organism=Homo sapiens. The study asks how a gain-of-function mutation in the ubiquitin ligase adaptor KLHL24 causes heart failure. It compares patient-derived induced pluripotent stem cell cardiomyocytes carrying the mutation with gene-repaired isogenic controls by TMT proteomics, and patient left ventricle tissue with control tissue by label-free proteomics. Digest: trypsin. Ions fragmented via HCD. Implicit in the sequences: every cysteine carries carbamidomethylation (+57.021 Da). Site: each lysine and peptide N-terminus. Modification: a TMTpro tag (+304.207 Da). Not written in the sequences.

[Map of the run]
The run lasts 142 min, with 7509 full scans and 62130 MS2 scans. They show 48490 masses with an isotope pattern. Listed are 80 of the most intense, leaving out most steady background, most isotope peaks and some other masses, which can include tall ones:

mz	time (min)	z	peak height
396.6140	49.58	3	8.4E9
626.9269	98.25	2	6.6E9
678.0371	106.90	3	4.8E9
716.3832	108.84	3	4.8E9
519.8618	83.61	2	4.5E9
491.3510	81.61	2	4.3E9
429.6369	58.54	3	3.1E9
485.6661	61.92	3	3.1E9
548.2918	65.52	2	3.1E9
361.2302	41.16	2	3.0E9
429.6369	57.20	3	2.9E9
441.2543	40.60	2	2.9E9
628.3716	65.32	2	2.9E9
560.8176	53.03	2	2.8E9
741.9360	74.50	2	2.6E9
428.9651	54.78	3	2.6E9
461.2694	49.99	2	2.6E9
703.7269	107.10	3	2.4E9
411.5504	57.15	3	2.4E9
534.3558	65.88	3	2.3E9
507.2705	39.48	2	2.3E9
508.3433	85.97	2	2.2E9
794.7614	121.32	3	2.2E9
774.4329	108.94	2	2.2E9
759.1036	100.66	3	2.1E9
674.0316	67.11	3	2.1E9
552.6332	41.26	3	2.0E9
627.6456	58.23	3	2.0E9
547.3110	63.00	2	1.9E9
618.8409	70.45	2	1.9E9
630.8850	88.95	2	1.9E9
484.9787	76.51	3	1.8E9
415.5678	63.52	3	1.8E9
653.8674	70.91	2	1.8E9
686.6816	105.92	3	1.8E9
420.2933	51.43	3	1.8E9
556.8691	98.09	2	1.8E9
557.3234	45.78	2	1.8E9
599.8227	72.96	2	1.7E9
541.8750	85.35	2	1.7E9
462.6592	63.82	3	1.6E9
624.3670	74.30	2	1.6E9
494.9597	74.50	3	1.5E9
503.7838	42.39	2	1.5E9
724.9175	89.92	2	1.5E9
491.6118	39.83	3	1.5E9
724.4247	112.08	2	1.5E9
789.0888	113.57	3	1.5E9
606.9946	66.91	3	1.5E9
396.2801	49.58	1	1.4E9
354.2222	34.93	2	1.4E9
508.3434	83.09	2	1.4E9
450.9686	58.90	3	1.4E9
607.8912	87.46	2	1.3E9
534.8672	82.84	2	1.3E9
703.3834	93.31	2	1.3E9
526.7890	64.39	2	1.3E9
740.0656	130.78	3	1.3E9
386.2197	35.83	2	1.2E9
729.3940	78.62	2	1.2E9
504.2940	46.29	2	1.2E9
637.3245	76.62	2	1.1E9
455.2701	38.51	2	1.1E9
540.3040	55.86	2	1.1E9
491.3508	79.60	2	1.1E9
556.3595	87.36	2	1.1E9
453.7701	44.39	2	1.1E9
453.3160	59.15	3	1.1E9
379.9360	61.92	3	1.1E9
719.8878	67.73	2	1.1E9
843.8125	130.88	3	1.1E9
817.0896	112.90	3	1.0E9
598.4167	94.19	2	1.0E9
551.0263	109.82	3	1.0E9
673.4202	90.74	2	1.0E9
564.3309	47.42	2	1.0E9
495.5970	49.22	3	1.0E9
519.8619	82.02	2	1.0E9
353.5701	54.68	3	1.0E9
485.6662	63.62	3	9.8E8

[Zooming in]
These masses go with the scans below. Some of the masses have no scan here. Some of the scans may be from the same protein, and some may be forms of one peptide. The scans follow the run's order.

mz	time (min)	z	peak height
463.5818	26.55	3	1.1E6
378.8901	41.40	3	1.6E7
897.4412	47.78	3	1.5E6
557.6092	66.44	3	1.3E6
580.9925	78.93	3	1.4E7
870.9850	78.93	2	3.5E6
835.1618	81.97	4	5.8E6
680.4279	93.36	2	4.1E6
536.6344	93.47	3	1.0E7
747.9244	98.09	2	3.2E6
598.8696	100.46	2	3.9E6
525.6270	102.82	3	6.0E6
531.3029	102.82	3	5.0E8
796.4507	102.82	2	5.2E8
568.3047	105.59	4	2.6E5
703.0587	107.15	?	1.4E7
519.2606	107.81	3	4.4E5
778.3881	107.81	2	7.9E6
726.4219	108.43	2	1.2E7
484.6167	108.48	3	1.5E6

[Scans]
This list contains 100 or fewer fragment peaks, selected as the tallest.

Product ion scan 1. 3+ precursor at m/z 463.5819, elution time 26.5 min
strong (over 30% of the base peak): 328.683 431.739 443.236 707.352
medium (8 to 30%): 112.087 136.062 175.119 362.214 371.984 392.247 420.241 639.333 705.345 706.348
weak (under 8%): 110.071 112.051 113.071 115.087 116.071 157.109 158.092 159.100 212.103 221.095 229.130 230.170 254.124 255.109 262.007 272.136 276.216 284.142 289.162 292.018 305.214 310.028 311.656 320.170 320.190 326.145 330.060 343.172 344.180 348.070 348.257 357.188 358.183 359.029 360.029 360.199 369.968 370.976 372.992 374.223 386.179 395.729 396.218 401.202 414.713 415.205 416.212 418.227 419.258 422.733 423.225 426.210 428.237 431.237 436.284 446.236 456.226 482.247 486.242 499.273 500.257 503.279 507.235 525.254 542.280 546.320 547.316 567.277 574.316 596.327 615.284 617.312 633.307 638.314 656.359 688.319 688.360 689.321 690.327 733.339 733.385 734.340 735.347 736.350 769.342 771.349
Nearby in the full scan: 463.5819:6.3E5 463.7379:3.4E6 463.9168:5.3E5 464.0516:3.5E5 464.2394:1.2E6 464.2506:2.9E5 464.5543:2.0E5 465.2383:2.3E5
Ion assignments:
imm R-NH3	112.09
y1-H2O	157.11
y1-NH3	158.09
y1	175.12
whole tag	305.21
y5-NH3++	320.17
y5++	328.68
b1	419.26
y3-NH3	428.24
y4-NH3	542.28
b2	547.32
y5-NH3	639.33
y5	656.36
b4	733.39
Suggested sequence: NQADPNNRR, 95%
Protein: Band 4.1-like protein 4A (EPB41L4A, Q9HCS5)

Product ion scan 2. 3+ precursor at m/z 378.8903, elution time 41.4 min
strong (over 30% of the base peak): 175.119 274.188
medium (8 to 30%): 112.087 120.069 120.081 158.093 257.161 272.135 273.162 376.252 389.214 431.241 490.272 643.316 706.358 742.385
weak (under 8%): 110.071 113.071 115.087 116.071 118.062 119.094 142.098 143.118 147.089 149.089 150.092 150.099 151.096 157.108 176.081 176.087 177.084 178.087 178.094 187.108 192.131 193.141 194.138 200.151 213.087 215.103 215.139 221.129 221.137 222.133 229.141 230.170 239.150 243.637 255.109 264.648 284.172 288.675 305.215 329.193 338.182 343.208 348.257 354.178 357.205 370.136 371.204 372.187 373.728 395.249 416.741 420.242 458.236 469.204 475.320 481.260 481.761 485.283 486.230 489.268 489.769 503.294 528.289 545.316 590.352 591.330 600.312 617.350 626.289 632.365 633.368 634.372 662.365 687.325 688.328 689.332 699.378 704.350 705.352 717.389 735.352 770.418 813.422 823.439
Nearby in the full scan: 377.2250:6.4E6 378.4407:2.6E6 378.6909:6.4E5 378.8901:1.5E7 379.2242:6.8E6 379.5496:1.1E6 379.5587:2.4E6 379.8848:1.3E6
Ion assignments:
imm R-NH3	112.09
y1-H2O	157.11
y1-NH3	158.09
y1	175.12
internal VD-CO	187.11
internal VD	215.10
y2-NH3	257.16
y4-NH3++	264.65
internal DR	272.14
y4++	273.16
y2	274.19
whole tag	305.22
a1	348.26
y3-H2O	371.20
y3-NH3	372.19
b4++	373.73
b1	376.25
y3	389.21
b5++	431.24
b2	475.32
internal VDRD	486.23
y4-NH3	528.29
y4	545.32
b3	590.35
y5-NH3	643.32
y6-NH3	742.39
Suggested sequence: AVDRDVR, 99%
Protein: Delta-aminolevulinic acid dehydratase (ALAD, P13716)

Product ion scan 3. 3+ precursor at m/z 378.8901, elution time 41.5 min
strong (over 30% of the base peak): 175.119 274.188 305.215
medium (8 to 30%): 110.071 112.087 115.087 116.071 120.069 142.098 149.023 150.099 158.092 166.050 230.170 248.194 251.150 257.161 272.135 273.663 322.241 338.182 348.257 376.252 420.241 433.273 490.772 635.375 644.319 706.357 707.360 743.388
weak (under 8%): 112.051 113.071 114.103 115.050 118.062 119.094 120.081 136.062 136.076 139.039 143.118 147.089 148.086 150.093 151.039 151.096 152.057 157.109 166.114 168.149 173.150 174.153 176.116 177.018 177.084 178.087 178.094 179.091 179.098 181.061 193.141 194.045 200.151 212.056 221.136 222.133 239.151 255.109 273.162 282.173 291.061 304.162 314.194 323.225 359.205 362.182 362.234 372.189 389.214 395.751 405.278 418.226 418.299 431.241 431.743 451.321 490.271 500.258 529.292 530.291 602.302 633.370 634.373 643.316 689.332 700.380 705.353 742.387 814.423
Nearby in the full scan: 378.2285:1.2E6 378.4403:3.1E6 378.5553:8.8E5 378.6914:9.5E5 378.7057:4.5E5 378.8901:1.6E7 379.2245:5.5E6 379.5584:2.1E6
The same precursor as scan 2 and at about the same time. Shared peaks include scan 2's b1, b5++, y1, y2, y3 and y4++.
Ion assignments:
imm R-NH3	112.09
y1-H2O	157.11
y1-NH3	158.09
y1	175.12
y2-NH3	257.16
y4++	273.16
y2	274.19
whole tag	305.22
a1	348.26
y3-NH3	372.19
b1	376.25
y3	389.21
b5++	431.24
y5-NH3	643.32
y6-NH3	742.39
Suggested sequence: AVDRDVR, 98%
Protein: Delta-aminolevulinic acid dehydratase (ALAD, P13716)

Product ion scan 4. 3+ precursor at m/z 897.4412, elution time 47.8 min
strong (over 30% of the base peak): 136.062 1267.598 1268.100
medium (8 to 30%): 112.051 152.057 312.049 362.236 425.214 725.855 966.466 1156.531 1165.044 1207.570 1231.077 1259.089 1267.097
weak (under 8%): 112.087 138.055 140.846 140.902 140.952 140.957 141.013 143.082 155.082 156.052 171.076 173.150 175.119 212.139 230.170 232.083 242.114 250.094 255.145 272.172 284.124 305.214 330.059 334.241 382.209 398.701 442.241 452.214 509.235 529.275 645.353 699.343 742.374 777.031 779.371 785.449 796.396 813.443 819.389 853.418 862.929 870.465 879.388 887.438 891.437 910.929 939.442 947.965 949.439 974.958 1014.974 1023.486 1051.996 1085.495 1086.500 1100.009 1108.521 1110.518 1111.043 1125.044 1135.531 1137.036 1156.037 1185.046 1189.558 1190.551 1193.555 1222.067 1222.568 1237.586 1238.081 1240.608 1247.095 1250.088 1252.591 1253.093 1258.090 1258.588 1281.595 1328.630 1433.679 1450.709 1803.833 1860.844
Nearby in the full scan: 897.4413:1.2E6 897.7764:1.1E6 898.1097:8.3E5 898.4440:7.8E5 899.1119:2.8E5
Ion assignments: -
Suggested sequence: none found

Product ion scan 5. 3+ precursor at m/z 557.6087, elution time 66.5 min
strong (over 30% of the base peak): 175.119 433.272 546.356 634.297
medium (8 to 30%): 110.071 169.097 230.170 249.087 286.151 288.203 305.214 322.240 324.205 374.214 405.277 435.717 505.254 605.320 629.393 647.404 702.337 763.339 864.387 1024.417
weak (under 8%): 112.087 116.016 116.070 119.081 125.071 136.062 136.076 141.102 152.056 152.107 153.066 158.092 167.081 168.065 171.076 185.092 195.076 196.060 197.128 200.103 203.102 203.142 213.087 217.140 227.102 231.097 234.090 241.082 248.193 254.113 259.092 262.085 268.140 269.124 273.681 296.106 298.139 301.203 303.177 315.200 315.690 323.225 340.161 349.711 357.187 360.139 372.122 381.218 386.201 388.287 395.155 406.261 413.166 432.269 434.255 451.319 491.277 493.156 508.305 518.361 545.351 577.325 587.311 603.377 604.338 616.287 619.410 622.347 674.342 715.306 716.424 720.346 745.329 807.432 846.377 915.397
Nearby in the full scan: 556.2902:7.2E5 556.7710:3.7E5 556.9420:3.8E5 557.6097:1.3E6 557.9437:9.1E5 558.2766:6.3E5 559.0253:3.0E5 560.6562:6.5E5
Ion assignments:
imm R-NH3	112.09
y1-NH3	158.09
y1	175.12
internal AQ	200.10
internal TE-CO	203.10
internal TE-H2O	213.09
internal TE	231.10
internal TC-CO	234.09
internal EE-H2O	241.08
internal EE	259.09
internal TC	262.09
y2-NH3	286.15
y2	303.18
whole tag	305.21
y3-NH3	357.19
internal TEE	360.14
y3	374.21
a1	405.28
b1	433.27
y4	505.25
a2	518.36
b2	546.36
y5-H2O	616.29
a3	619.41
b3-H2O	629.39
y5	634.30
b3	647.40
y6-H2O	745.33
y6	763.34
b4	807.43
y7-H2O	846.38
y7	864.39
y8	1024.42
Suggested sequence: QLTCTEEMAQR, 99%
Protein: Na(+)/H(+) exchange regulatory cofactor NHE-RF2 (NHERF2, Q15599)

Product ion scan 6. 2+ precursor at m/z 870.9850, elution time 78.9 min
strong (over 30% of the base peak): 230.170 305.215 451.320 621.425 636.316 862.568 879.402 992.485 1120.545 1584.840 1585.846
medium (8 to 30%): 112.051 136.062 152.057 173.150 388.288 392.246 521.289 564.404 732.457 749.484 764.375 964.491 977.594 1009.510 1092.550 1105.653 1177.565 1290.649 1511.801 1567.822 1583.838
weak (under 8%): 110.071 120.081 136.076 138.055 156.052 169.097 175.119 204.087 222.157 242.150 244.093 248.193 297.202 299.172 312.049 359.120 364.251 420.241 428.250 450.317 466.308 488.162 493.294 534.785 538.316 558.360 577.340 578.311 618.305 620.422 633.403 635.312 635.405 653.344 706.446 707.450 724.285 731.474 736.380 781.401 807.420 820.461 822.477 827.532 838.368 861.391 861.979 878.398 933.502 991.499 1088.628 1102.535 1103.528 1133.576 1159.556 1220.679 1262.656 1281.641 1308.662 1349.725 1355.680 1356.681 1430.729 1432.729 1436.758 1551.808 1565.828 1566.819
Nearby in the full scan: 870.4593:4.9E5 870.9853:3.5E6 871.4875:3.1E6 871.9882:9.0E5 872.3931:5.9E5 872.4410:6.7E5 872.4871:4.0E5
Ion assignments:
internal LQ	242.15
internal DQ	244.09
internal LQG	299.17
whole tag	305.22
internal DQD	359.12
a1	364.25
b1	392.25
y1	451.32
internal EDQD	488.16
a2	493.29
b2	521.29
y2	564.40
b3-H2O	618.31
y3	621.43
b3	636.32
y4-H2O	731.47
y4-NH3	732.46
a4	736.38
y4	749.48
b4	764.38
b5-H2O	861.39
prec-H2O++	861.98
y5	862.57
b5	879.40
a6	964.49
y6	977.59
b6	992.49
y7-NH3	1088.63
a7	1092.55
b7-H2O	1102.54
y7	1105.65
b7	1120.55
b8-H2O	1159.56
b8	1177.57
y8	1220.68
a9	1262.66
b9	1290.65
y9	1349.73
Suggested sequence: SEDQDLQGLK, 99%
Protein: Methyl-CpG-binding protein 2 (MECP2, P51608)

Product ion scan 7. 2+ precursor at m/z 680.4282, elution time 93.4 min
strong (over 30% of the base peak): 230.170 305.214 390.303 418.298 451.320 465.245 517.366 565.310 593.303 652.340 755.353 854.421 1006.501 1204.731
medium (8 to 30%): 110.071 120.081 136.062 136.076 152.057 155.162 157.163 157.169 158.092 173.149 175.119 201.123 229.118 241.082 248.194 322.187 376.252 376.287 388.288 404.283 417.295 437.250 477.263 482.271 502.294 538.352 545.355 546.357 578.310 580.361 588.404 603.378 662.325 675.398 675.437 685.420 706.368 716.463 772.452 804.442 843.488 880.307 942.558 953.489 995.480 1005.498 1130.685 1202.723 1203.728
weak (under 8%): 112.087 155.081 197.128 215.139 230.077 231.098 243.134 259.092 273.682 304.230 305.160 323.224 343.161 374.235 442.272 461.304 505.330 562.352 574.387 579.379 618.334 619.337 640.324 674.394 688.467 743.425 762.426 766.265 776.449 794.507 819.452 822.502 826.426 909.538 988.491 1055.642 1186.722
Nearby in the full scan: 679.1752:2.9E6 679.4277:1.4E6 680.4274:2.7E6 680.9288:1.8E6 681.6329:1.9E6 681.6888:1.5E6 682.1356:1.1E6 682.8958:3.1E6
Ion assignments:
imm F	120.08
whole tag	305.21
a1	390.30
b1	418.30
y1	451.32
b2	517.37
y2	538.35
b3	588.40
b4	675.44
y3	685.42
y4	772.45
a5	794.51
b5	822.50
y5	843.49
b6	909.54
y6	942.56
Suggested sequence: IVASFSK, 99%
Protein: F-box only protein 21 (FBXO21, O94952)
Probable co-eluting peptide: GDYDVVINDYEK, charge 3, m/z 680.03; its peaks: b2 477.26, y2 580.36, b3 640.32, y3 743.43, b4 755.35, b5 854.42, b6 953.49

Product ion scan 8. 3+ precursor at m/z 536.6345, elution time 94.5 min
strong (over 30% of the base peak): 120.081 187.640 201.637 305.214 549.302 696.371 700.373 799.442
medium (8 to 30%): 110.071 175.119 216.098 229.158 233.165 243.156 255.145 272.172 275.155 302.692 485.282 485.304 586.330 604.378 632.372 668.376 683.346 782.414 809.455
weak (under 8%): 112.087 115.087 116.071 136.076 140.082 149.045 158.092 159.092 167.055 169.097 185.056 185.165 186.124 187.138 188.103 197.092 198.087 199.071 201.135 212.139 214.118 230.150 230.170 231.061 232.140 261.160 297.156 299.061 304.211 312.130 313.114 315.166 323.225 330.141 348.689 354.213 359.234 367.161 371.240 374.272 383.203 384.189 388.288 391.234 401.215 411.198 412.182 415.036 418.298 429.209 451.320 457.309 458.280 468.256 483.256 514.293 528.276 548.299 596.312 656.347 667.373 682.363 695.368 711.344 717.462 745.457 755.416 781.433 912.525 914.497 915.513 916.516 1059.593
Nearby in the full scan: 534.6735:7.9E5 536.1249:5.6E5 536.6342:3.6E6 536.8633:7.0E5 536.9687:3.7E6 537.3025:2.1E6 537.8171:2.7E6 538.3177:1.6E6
Ion assignments:
imm R-NH3	112.09
imm F	120.08
y1-NH3	158.09
y1	175.12
y3++	186.12
internal NT-CO	188.10
internal NT-H2O	198.09
internal VN	214.12
internal NT	216.10
internal FI-CO	233.17
y2-NH3	255.15
internal FI	261.16
y2	272.17
internal VNT-H2O	297.16
whole tag	305.21
internal NTN-H2O	312.13
internal VNT	315.17
internal NTN	330.14
y3-NH3	354.21
y3	371.24
a1	374.27
internal VNTN	429.21
y4-NH3	468.26
y4	485.28
b2-CH4SO	485.30
b2	549.30
y5	586.33
b3-CH4SO	632.37
a3	668.38
y6-H2O	682.36
y6-NH3	683.35
b3	696.37
y6	700.37
b4-CH4SO	745.46
y7-H2O	781.43
y7-NH3	782.41
y7	799.44
b4	809.46
y8	912.53
y9	1059.59
Suggested sequence: PM[Oxidation]FIVNTNVPR, 99%
Protein: Macrophage migration inhibitory factor (MIF, P14174)

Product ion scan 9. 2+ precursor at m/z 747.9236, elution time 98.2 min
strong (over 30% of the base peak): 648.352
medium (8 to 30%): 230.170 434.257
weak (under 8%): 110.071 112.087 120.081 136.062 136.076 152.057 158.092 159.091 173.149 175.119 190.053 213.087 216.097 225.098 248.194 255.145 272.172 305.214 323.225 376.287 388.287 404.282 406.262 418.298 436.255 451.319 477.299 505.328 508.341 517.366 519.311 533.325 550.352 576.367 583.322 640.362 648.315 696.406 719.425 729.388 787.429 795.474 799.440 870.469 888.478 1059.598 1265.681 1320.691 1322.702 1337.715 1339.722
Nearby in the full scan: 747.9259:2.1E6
Relative to scan 8, this peptide measures about 113.05 Da lighter. Shared peaks include scan 8's y1, y2, y7 and y9. Shifted by that mass: scan 8's b2 to 436.26 (b1 here), b3 to 583.32 (b2 here), b4 to 696.41 (b3 here).
Ion assignments:
imm R-NH3	112.09
imm F	120.08
y1-NH3	158.09
y1	175.12
y2-NH3	255.15
y2	272.17
whole tag	305.21
b1	436.26
b2	583.32
b3	696.41
b4	795.47
y7	799.44
y9	1059.60
Suggested sequence: MFIVNTNVPR, 85%
Protein: Macrophage migration inhibitory factor (MIF, P14174)

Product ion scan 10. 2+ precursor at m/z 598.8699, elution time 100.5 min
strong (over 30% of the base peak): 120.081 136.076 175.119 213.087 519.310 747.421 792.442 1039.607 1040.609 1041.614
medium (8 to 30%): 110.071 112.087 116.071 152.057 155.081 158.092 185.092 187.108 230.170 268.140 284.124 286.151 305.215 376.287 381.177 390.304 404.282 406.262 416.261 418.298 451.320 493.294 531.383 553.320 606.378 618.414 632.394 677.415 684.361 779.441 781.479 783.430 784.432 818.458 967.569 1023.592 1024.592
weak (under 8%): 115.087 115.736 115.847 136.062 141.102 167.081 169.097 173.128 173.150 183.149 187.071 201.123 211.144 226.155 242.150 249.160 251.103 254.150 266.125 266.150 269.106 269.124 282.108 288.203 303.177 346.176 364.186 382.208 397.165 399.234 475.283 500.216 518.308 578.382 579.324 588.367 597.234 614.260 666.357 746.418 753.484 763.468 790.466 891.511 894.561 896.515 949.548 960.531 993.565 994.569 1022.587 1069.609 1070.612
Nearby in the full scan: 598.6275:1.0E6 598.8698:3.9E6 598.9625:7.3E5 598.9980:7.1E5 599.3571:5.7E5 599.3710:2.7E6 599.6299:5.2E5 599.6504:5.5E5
Ion assignments:
imm R-NH3	112.09
imm Y	136.08
y1-NH3	158.09
y1	175.12
y2-NH3	286.15
y2	303.18
whole tag	305.22
a1	390.30
y3-NH3	399.23
y3	416.26
b1	418.30
b2	531.38
y4	579.32
b3	618.41
y5	666.36
a4	753.48
b4-H2O	763.47
y6	779.44
b4	781.48
b5	894.56
Suggested sequence: LLSYIQR, 99%
Protein: Deoxynucleoside triphosphate triphosphohydrolase SAMHD1 (SAMHD1, Q9Y3Z3)

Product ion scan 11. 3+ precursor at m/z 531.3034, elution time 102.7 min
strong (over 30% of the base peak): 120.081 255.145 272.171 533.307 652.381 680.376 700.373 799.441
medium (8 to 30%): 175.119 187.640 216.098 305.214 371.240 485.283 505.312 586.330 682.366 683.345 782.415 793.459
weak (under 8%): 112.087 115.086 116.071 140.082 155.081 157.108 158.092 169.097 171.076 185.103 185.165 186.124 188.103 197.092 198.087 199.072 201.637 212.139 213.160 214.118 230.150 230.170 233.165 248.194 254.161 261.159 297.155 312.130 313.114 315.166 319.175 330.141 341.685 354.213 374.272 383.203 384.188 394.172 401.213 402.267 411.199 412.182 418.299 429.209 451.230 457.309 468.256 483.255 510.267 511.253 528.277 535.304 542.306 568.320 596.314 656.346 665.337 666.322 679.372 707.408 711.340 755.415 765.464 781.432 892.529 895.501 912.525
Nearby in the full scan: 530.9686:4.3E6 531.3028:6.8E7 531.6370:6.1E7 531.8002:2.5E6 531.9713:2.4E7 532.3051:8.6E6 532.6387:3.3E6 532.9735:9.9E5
Against scan 8, this peptide measures about 15.99 Da lighter. Recurring here: that scan's y2, y3, y3++, y4, y5, y6, y7 and y8. Moved by the same mass: scan 8's b2 to 533.31, b3 to 680.38, b4 to 793.46.
Ion assignments:
imm R-NH3	112.09
imm F	120.08
y1-H2O	157.11
y1-NH3	158.09
y1	175.12
internal IV-CO	185.17
y3++	186.12
internal NT-CO	188.10
internal NT-H2O	198.09
internal IV	213.16
internal VN	214.12
internal NT	216.10
internal FI-CO	233.17
y2-H2O	254.16
y2-NH3	255.15
internal FI	261.16
y2	272.17
internal VNT-H2O	297.16
whole tag	305.21
internal NTN-H2O	312.13
internal VNT	315.17
internal NTN	330.14
y6-H2O++	341.69
y3-NH3	354.21
y3	371.24
a1	374.27
b1	402.27
internal VNTN	429.21
y4-NH3	468.26
y4	485.28
a2	505.31
b2	533.31
y5-H2O	568.32
y5	586.33
a3	652.38
b3	680.38
y6-H2O	682.37
y6-NH3	683.35
y6	700.37
a4	765.46
y7-H2O	781.43
y7-NH3	782.42
b4	793.46
y7	799.44
b5	892.53
y8-NH3	895.50
y8	912.53
Suggested sequence: PMFIVNTNVPR, 99%
Protein: Macrophage migration inhibitory factor (MIF, P14174)

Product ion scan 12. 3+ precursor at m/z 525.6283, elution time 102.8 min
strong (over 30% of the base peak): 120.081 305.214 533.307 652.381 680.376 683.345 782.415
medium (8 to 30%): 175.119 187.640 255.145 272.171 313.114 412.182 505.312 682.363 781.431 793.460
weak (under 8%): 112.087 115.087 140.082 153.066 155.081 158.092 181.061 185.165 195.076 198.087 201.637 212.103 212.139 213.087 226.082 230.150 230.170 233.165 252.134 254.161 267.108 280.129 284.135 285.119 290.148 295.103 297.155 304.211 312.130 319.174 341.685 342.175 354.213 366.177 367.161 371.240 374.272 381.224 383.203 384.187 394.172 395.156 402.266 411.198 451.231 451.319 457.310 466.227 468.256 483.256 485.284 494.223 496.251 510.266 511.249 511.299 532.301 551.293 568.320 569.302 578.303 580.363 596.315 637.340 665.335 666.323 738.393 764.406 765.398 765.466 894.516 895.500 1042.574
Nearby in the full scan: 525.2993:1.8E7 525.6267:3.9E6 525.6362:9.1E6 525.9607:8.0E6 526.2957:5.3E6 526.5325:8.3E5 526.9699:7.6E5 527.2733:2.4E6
Ion assignments:
imm R-NH3	112.09
imm F	120.08
y1-NH3	158.09
y1	175.12
y2-H2O	254.16
y2-NH3	255.15
y2	272.17
internal N[Ammonia-loss]TN-H2O	295.10
whole tag	305.21
internal N[Ammonia-loss]TN	313.11
y6++	342.18
y3-NH3	354.21
y3	371.24
a1	374.27
b1	402.27
internal VN[Ammonia-loss]TN	412.18
y4-NH3	468.26
y4	485.28
a2	505.31
b2	533.31
y5-H2O	568.32
y5-NH3	569.30
y10-H2O++	578.30
a3	652.38
y6-H2O	665.34
y6-NH3	666.32
b3	680.38
y6	683.35
y7-H2O	764.41
a4	765.47
y7	782.42
b4	793.46
y8	895.50
y9	1042.57
Suggested sequence: PMFIVN[Ammonia-loss]TNVPR, 40% or PMFIVNTN[Ammonia-loss]VPR, 35%
These differ only in where the modification sits.
Protein: Macrophage migration inhibitory factor (MIF, P14174), if the peptide is right

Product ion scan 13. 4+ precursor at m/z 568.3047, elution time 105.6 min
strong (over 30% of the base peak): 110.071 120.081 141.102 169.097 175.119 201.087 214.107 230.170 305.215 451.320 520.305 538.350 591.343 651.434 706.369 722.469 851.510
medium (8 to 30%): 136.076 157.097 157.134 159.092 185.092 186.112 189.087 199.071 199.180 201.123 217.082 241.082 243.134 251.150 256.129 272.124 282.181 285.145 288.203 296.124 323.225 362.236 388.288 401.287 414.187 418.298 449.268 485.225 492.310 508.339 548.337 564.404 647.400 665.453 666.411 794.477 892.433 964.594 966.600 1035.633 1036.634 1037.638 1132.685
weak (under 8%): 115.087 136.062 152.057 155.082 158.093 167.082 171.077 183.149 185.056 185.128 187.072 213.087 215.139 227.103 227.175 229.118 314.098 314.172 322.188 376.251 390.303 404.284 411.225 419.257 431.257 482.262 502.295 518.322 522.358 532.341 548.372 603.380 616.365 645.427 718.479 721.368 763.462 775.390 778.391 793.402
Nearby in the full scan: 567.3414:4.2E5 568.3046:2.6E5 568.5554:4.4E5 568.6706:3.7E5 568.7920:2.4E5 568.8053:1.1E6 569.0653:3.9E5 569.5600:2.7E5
Ion assignments:
imm H	110.07
y1-NH3	158.09
y1	175.12
internal SPA	256.13
internal PAI	282.18
y2	288.20
whole tag	305.22
internal AIE	314.17
internal AIH	322.19
b1	362.24
y3	401.29
internal PAIE	411.23
b2-H2O	431.26
b2	449.27
internal PAIEA	482.26
a3	492.31
b3-H2O	502.30
y9++	518.32
b3	520.31
y4	538.35
b4	591.34
y5	651.43
b5	706.37
y6	722.47
b6-H2O	775.39
b6	793.40
y7	851.51
y8	964.59
y9	1035.63
y9 13C	1036.63
y10	1132.69
Suggested sequence: GSAADSEESPAIEAIHLLR, 99%
Protein: Delta-aminolevulinic acid dehydratase (ALAD, P13716)

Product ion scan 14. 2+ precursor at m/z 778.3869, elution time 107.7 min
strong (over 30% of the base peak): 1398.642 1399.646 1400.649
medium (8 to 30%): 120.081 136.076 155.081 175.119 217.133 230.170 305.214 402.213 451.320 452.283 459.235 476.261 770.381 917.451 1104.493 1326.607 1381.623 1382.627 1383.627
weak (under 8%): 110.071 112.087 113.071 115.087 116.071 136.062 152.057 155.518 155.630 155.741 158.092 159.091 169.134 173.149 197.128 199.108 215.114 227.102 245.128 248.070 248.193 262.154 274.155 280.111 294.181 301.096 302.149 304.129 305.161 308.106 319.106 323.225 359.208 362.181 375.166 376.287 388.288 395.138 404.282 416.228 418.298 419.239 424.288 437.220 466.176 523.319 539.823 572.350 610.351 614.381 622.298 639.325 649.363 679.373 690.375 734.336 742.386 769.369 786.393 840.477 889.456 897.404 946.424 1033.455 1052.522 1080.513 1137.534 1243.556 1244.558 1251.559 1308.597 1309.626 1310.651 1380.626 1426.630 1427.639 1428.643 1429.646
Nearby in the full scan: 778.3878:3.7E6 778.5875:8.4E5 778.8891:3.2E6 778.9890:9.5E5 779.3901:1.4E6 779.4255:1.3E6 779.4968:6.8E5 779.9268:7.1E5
Ion assignments:
imm R-NH3	112.09
imm F	120.08
imm Y	136.08
y1-NH3	158.09
y1	175.12
internal ASC-H2O	301.10
internal GPF	302.15
y2-NH3	305.16
whole tag	305.21
internal ASC	319.11
internal SCF	395.14
y3-NH3	402.21
y3	419.24
a1	424.29
b1	452.28
y4-NH3	459.24
internal ASCF	466.18
y4	476.26
b2	523.32
b3	610.35
y5-NH3	622.30
y5	639.33
a4	742.39
b4	770.38
y6	786.39
a5	889.46
b5	917.45
y7	946.42
y8	1033.46
a6	1052.52
b6	1080.51
y9	1104.49
b7	1137.53
Suggested sequence: FASCFYGPFR, 99%
Protein: Delta-aminolevulinic acid dehydratase (ALAD, P13716)

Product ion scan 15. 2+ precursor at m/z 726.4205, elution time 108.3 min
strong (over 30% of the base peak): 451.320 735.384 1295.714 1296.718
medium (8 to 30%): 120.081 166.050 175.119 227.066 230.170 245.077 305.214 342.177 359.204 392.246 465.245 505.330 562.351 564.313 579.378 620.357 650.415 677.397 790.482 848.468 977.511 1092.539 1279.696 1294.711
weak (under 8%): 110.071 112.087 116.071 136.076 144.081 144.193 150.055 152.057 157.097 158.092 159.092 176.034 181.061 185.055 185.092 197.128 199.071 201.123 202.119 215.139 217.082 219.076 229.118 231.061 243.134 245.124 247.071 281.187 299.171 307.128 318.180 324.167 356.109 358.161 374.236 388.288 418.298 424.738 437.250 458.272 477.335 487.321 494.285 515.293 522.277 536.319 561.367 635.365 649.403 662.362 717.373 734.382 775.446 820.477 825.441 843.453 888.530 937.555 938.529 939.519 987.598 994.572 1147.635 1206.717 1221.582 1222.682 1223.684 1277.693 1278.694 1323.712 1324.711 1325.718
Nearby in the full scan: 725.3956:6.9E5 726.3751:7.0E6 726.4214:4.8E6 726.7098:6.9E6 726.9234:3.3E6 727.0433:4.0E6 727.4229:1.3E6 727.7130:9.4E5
Ion assignments:
imm R-NH3	112.09
imm F	120.08
y1-NH3	158.09
y1	175.12
y2-NH3	245.12
whole tag	305.21
internal IFG	318.18
y3-NH3	342.18
y3	359.20
a1	437.25
y4	458.27
b1	465.25
y5	515.29
a2	536.32
b2	564.31
a3	649.40
y6	662.36
b3	677.40
y7	775.45
b4	790.48
y8	888.53
b5	937.56
y9	987.60
b6	994.57
Suggested sequence: CVLIFGVPSR, 99%
Protein: Delta-aminolevulinic acid dehydratase (ALAD, P13716)

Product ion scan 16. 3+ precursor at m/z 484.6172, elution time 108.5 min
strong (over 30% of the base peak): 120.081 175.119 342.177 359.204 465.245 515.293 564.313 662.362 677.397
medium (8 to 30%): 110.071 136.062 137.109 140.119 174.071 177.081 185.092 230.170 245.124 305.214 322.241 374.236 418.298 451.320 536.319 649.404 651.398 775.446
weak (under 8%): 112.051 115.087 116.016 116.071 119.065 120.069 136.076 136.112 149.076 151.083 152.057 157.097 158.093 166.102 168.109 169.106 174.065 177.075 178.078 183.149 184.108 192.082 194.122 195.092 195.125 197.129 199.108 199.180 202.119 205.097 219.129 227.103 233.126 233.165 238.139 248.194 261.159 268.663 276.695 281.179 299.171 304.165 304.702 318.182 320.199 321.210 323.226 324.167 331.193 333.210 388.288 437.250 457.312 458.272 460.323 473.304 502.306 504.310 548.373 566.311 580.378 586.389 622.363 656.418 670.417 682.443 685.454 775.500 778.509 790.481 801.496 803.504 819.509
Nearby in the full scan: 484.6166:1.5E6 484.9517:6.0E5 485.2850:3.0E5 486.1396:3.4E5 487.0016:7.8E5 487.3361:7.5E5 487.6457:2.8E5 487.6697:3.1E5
The same neutral mass as scan 15, at another charge and at about the same time. The peaks in common include that scan's b3, b4, y1, y3, y4, y5, y6 and y7.
Ion assignments:
imm F	120.08
internal GV	157.10
y1-NH3	158.09
y1	175.12
internal PS	185.09
internal VP	197.13
internal FG	205.10
internal IF-CO	233.17
y2-NH3	245.12
internal IF	261.16
internal FGV	304.17
whole tag	305.21
internal IFG	318.18
y3-NH3	342.18
y3	359.20
a1	437.25
y4	458.27
b1	465.25
y5	515.29
a2	536.32
b2	564.31
a3	649.40
y6	662.36
b3	677.40
y7	775.45
b4	790.48
Suggested sequence: CVLIFGVPSR, 99%
Protein: Delta-aminolevulinic acid dehydratase (ALAD, P13716)

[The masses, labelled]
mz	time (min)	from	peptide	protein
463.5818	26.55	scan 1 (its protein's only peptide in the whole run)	NQADPNNRR	EPB41L4A (rests on one peptide)
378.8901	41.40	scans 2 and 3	AVDRDVR	ALAD
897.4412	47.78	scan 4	unknown	-
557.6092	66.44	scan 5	QLTCTEEMAQR	NHERF2
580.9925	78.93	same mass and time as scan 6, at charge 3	SEDQDLQGLK	MECP2
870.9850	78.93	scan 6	SEDQDLQGLK	MECP2
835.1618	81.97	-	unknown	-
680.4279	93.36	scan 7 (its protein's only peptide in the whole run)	IVASFSK	FBXO21 (rests on one peptide)
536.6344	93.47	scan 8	PM[Oxidation]FIVNTNVPR	MIF
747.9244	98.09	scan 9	MFIVNTNVPR	MIF
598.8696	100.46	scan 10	LLSYIQR	SAMHD1
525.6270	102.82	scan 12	PMFIVN[Ammonia-loss]TNVPR (only a guess)	MIF, if the peptide is right
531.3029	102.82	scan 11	PMFIVNTNVPR	MIF
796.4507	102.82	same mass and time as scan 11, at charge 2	PMFIVNTNVPR	MIF
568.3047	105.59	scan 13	GSAADSEESPAIEAIHLLR	ALAD
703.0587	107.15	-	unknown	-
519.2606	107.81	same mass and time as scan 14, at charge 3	FASCFYGPFR	ALAD
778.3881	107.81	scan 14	FASCFYGPFR	ALAD
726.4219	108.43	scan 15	CVLIFGVPSR	ALAD
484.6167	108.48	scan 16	CVLIFGVPSR	ALAD

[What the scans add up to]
- Scans 2, 3, 13, 14, 15 and 16: 4 peptides of Delta-aminolevulinic acid dehydratase (ALAD, P13716). These scans cover residues 75-84, 91-109, 200-209 and 237-243 of its 330 residues.
- Scans 8, 9 and 11: 2 peptides of Macrophage migration inhibitory factor (MIF, P14174). These scans cover residues 2-12 of its 115 residues. Scan 12 may belong here too.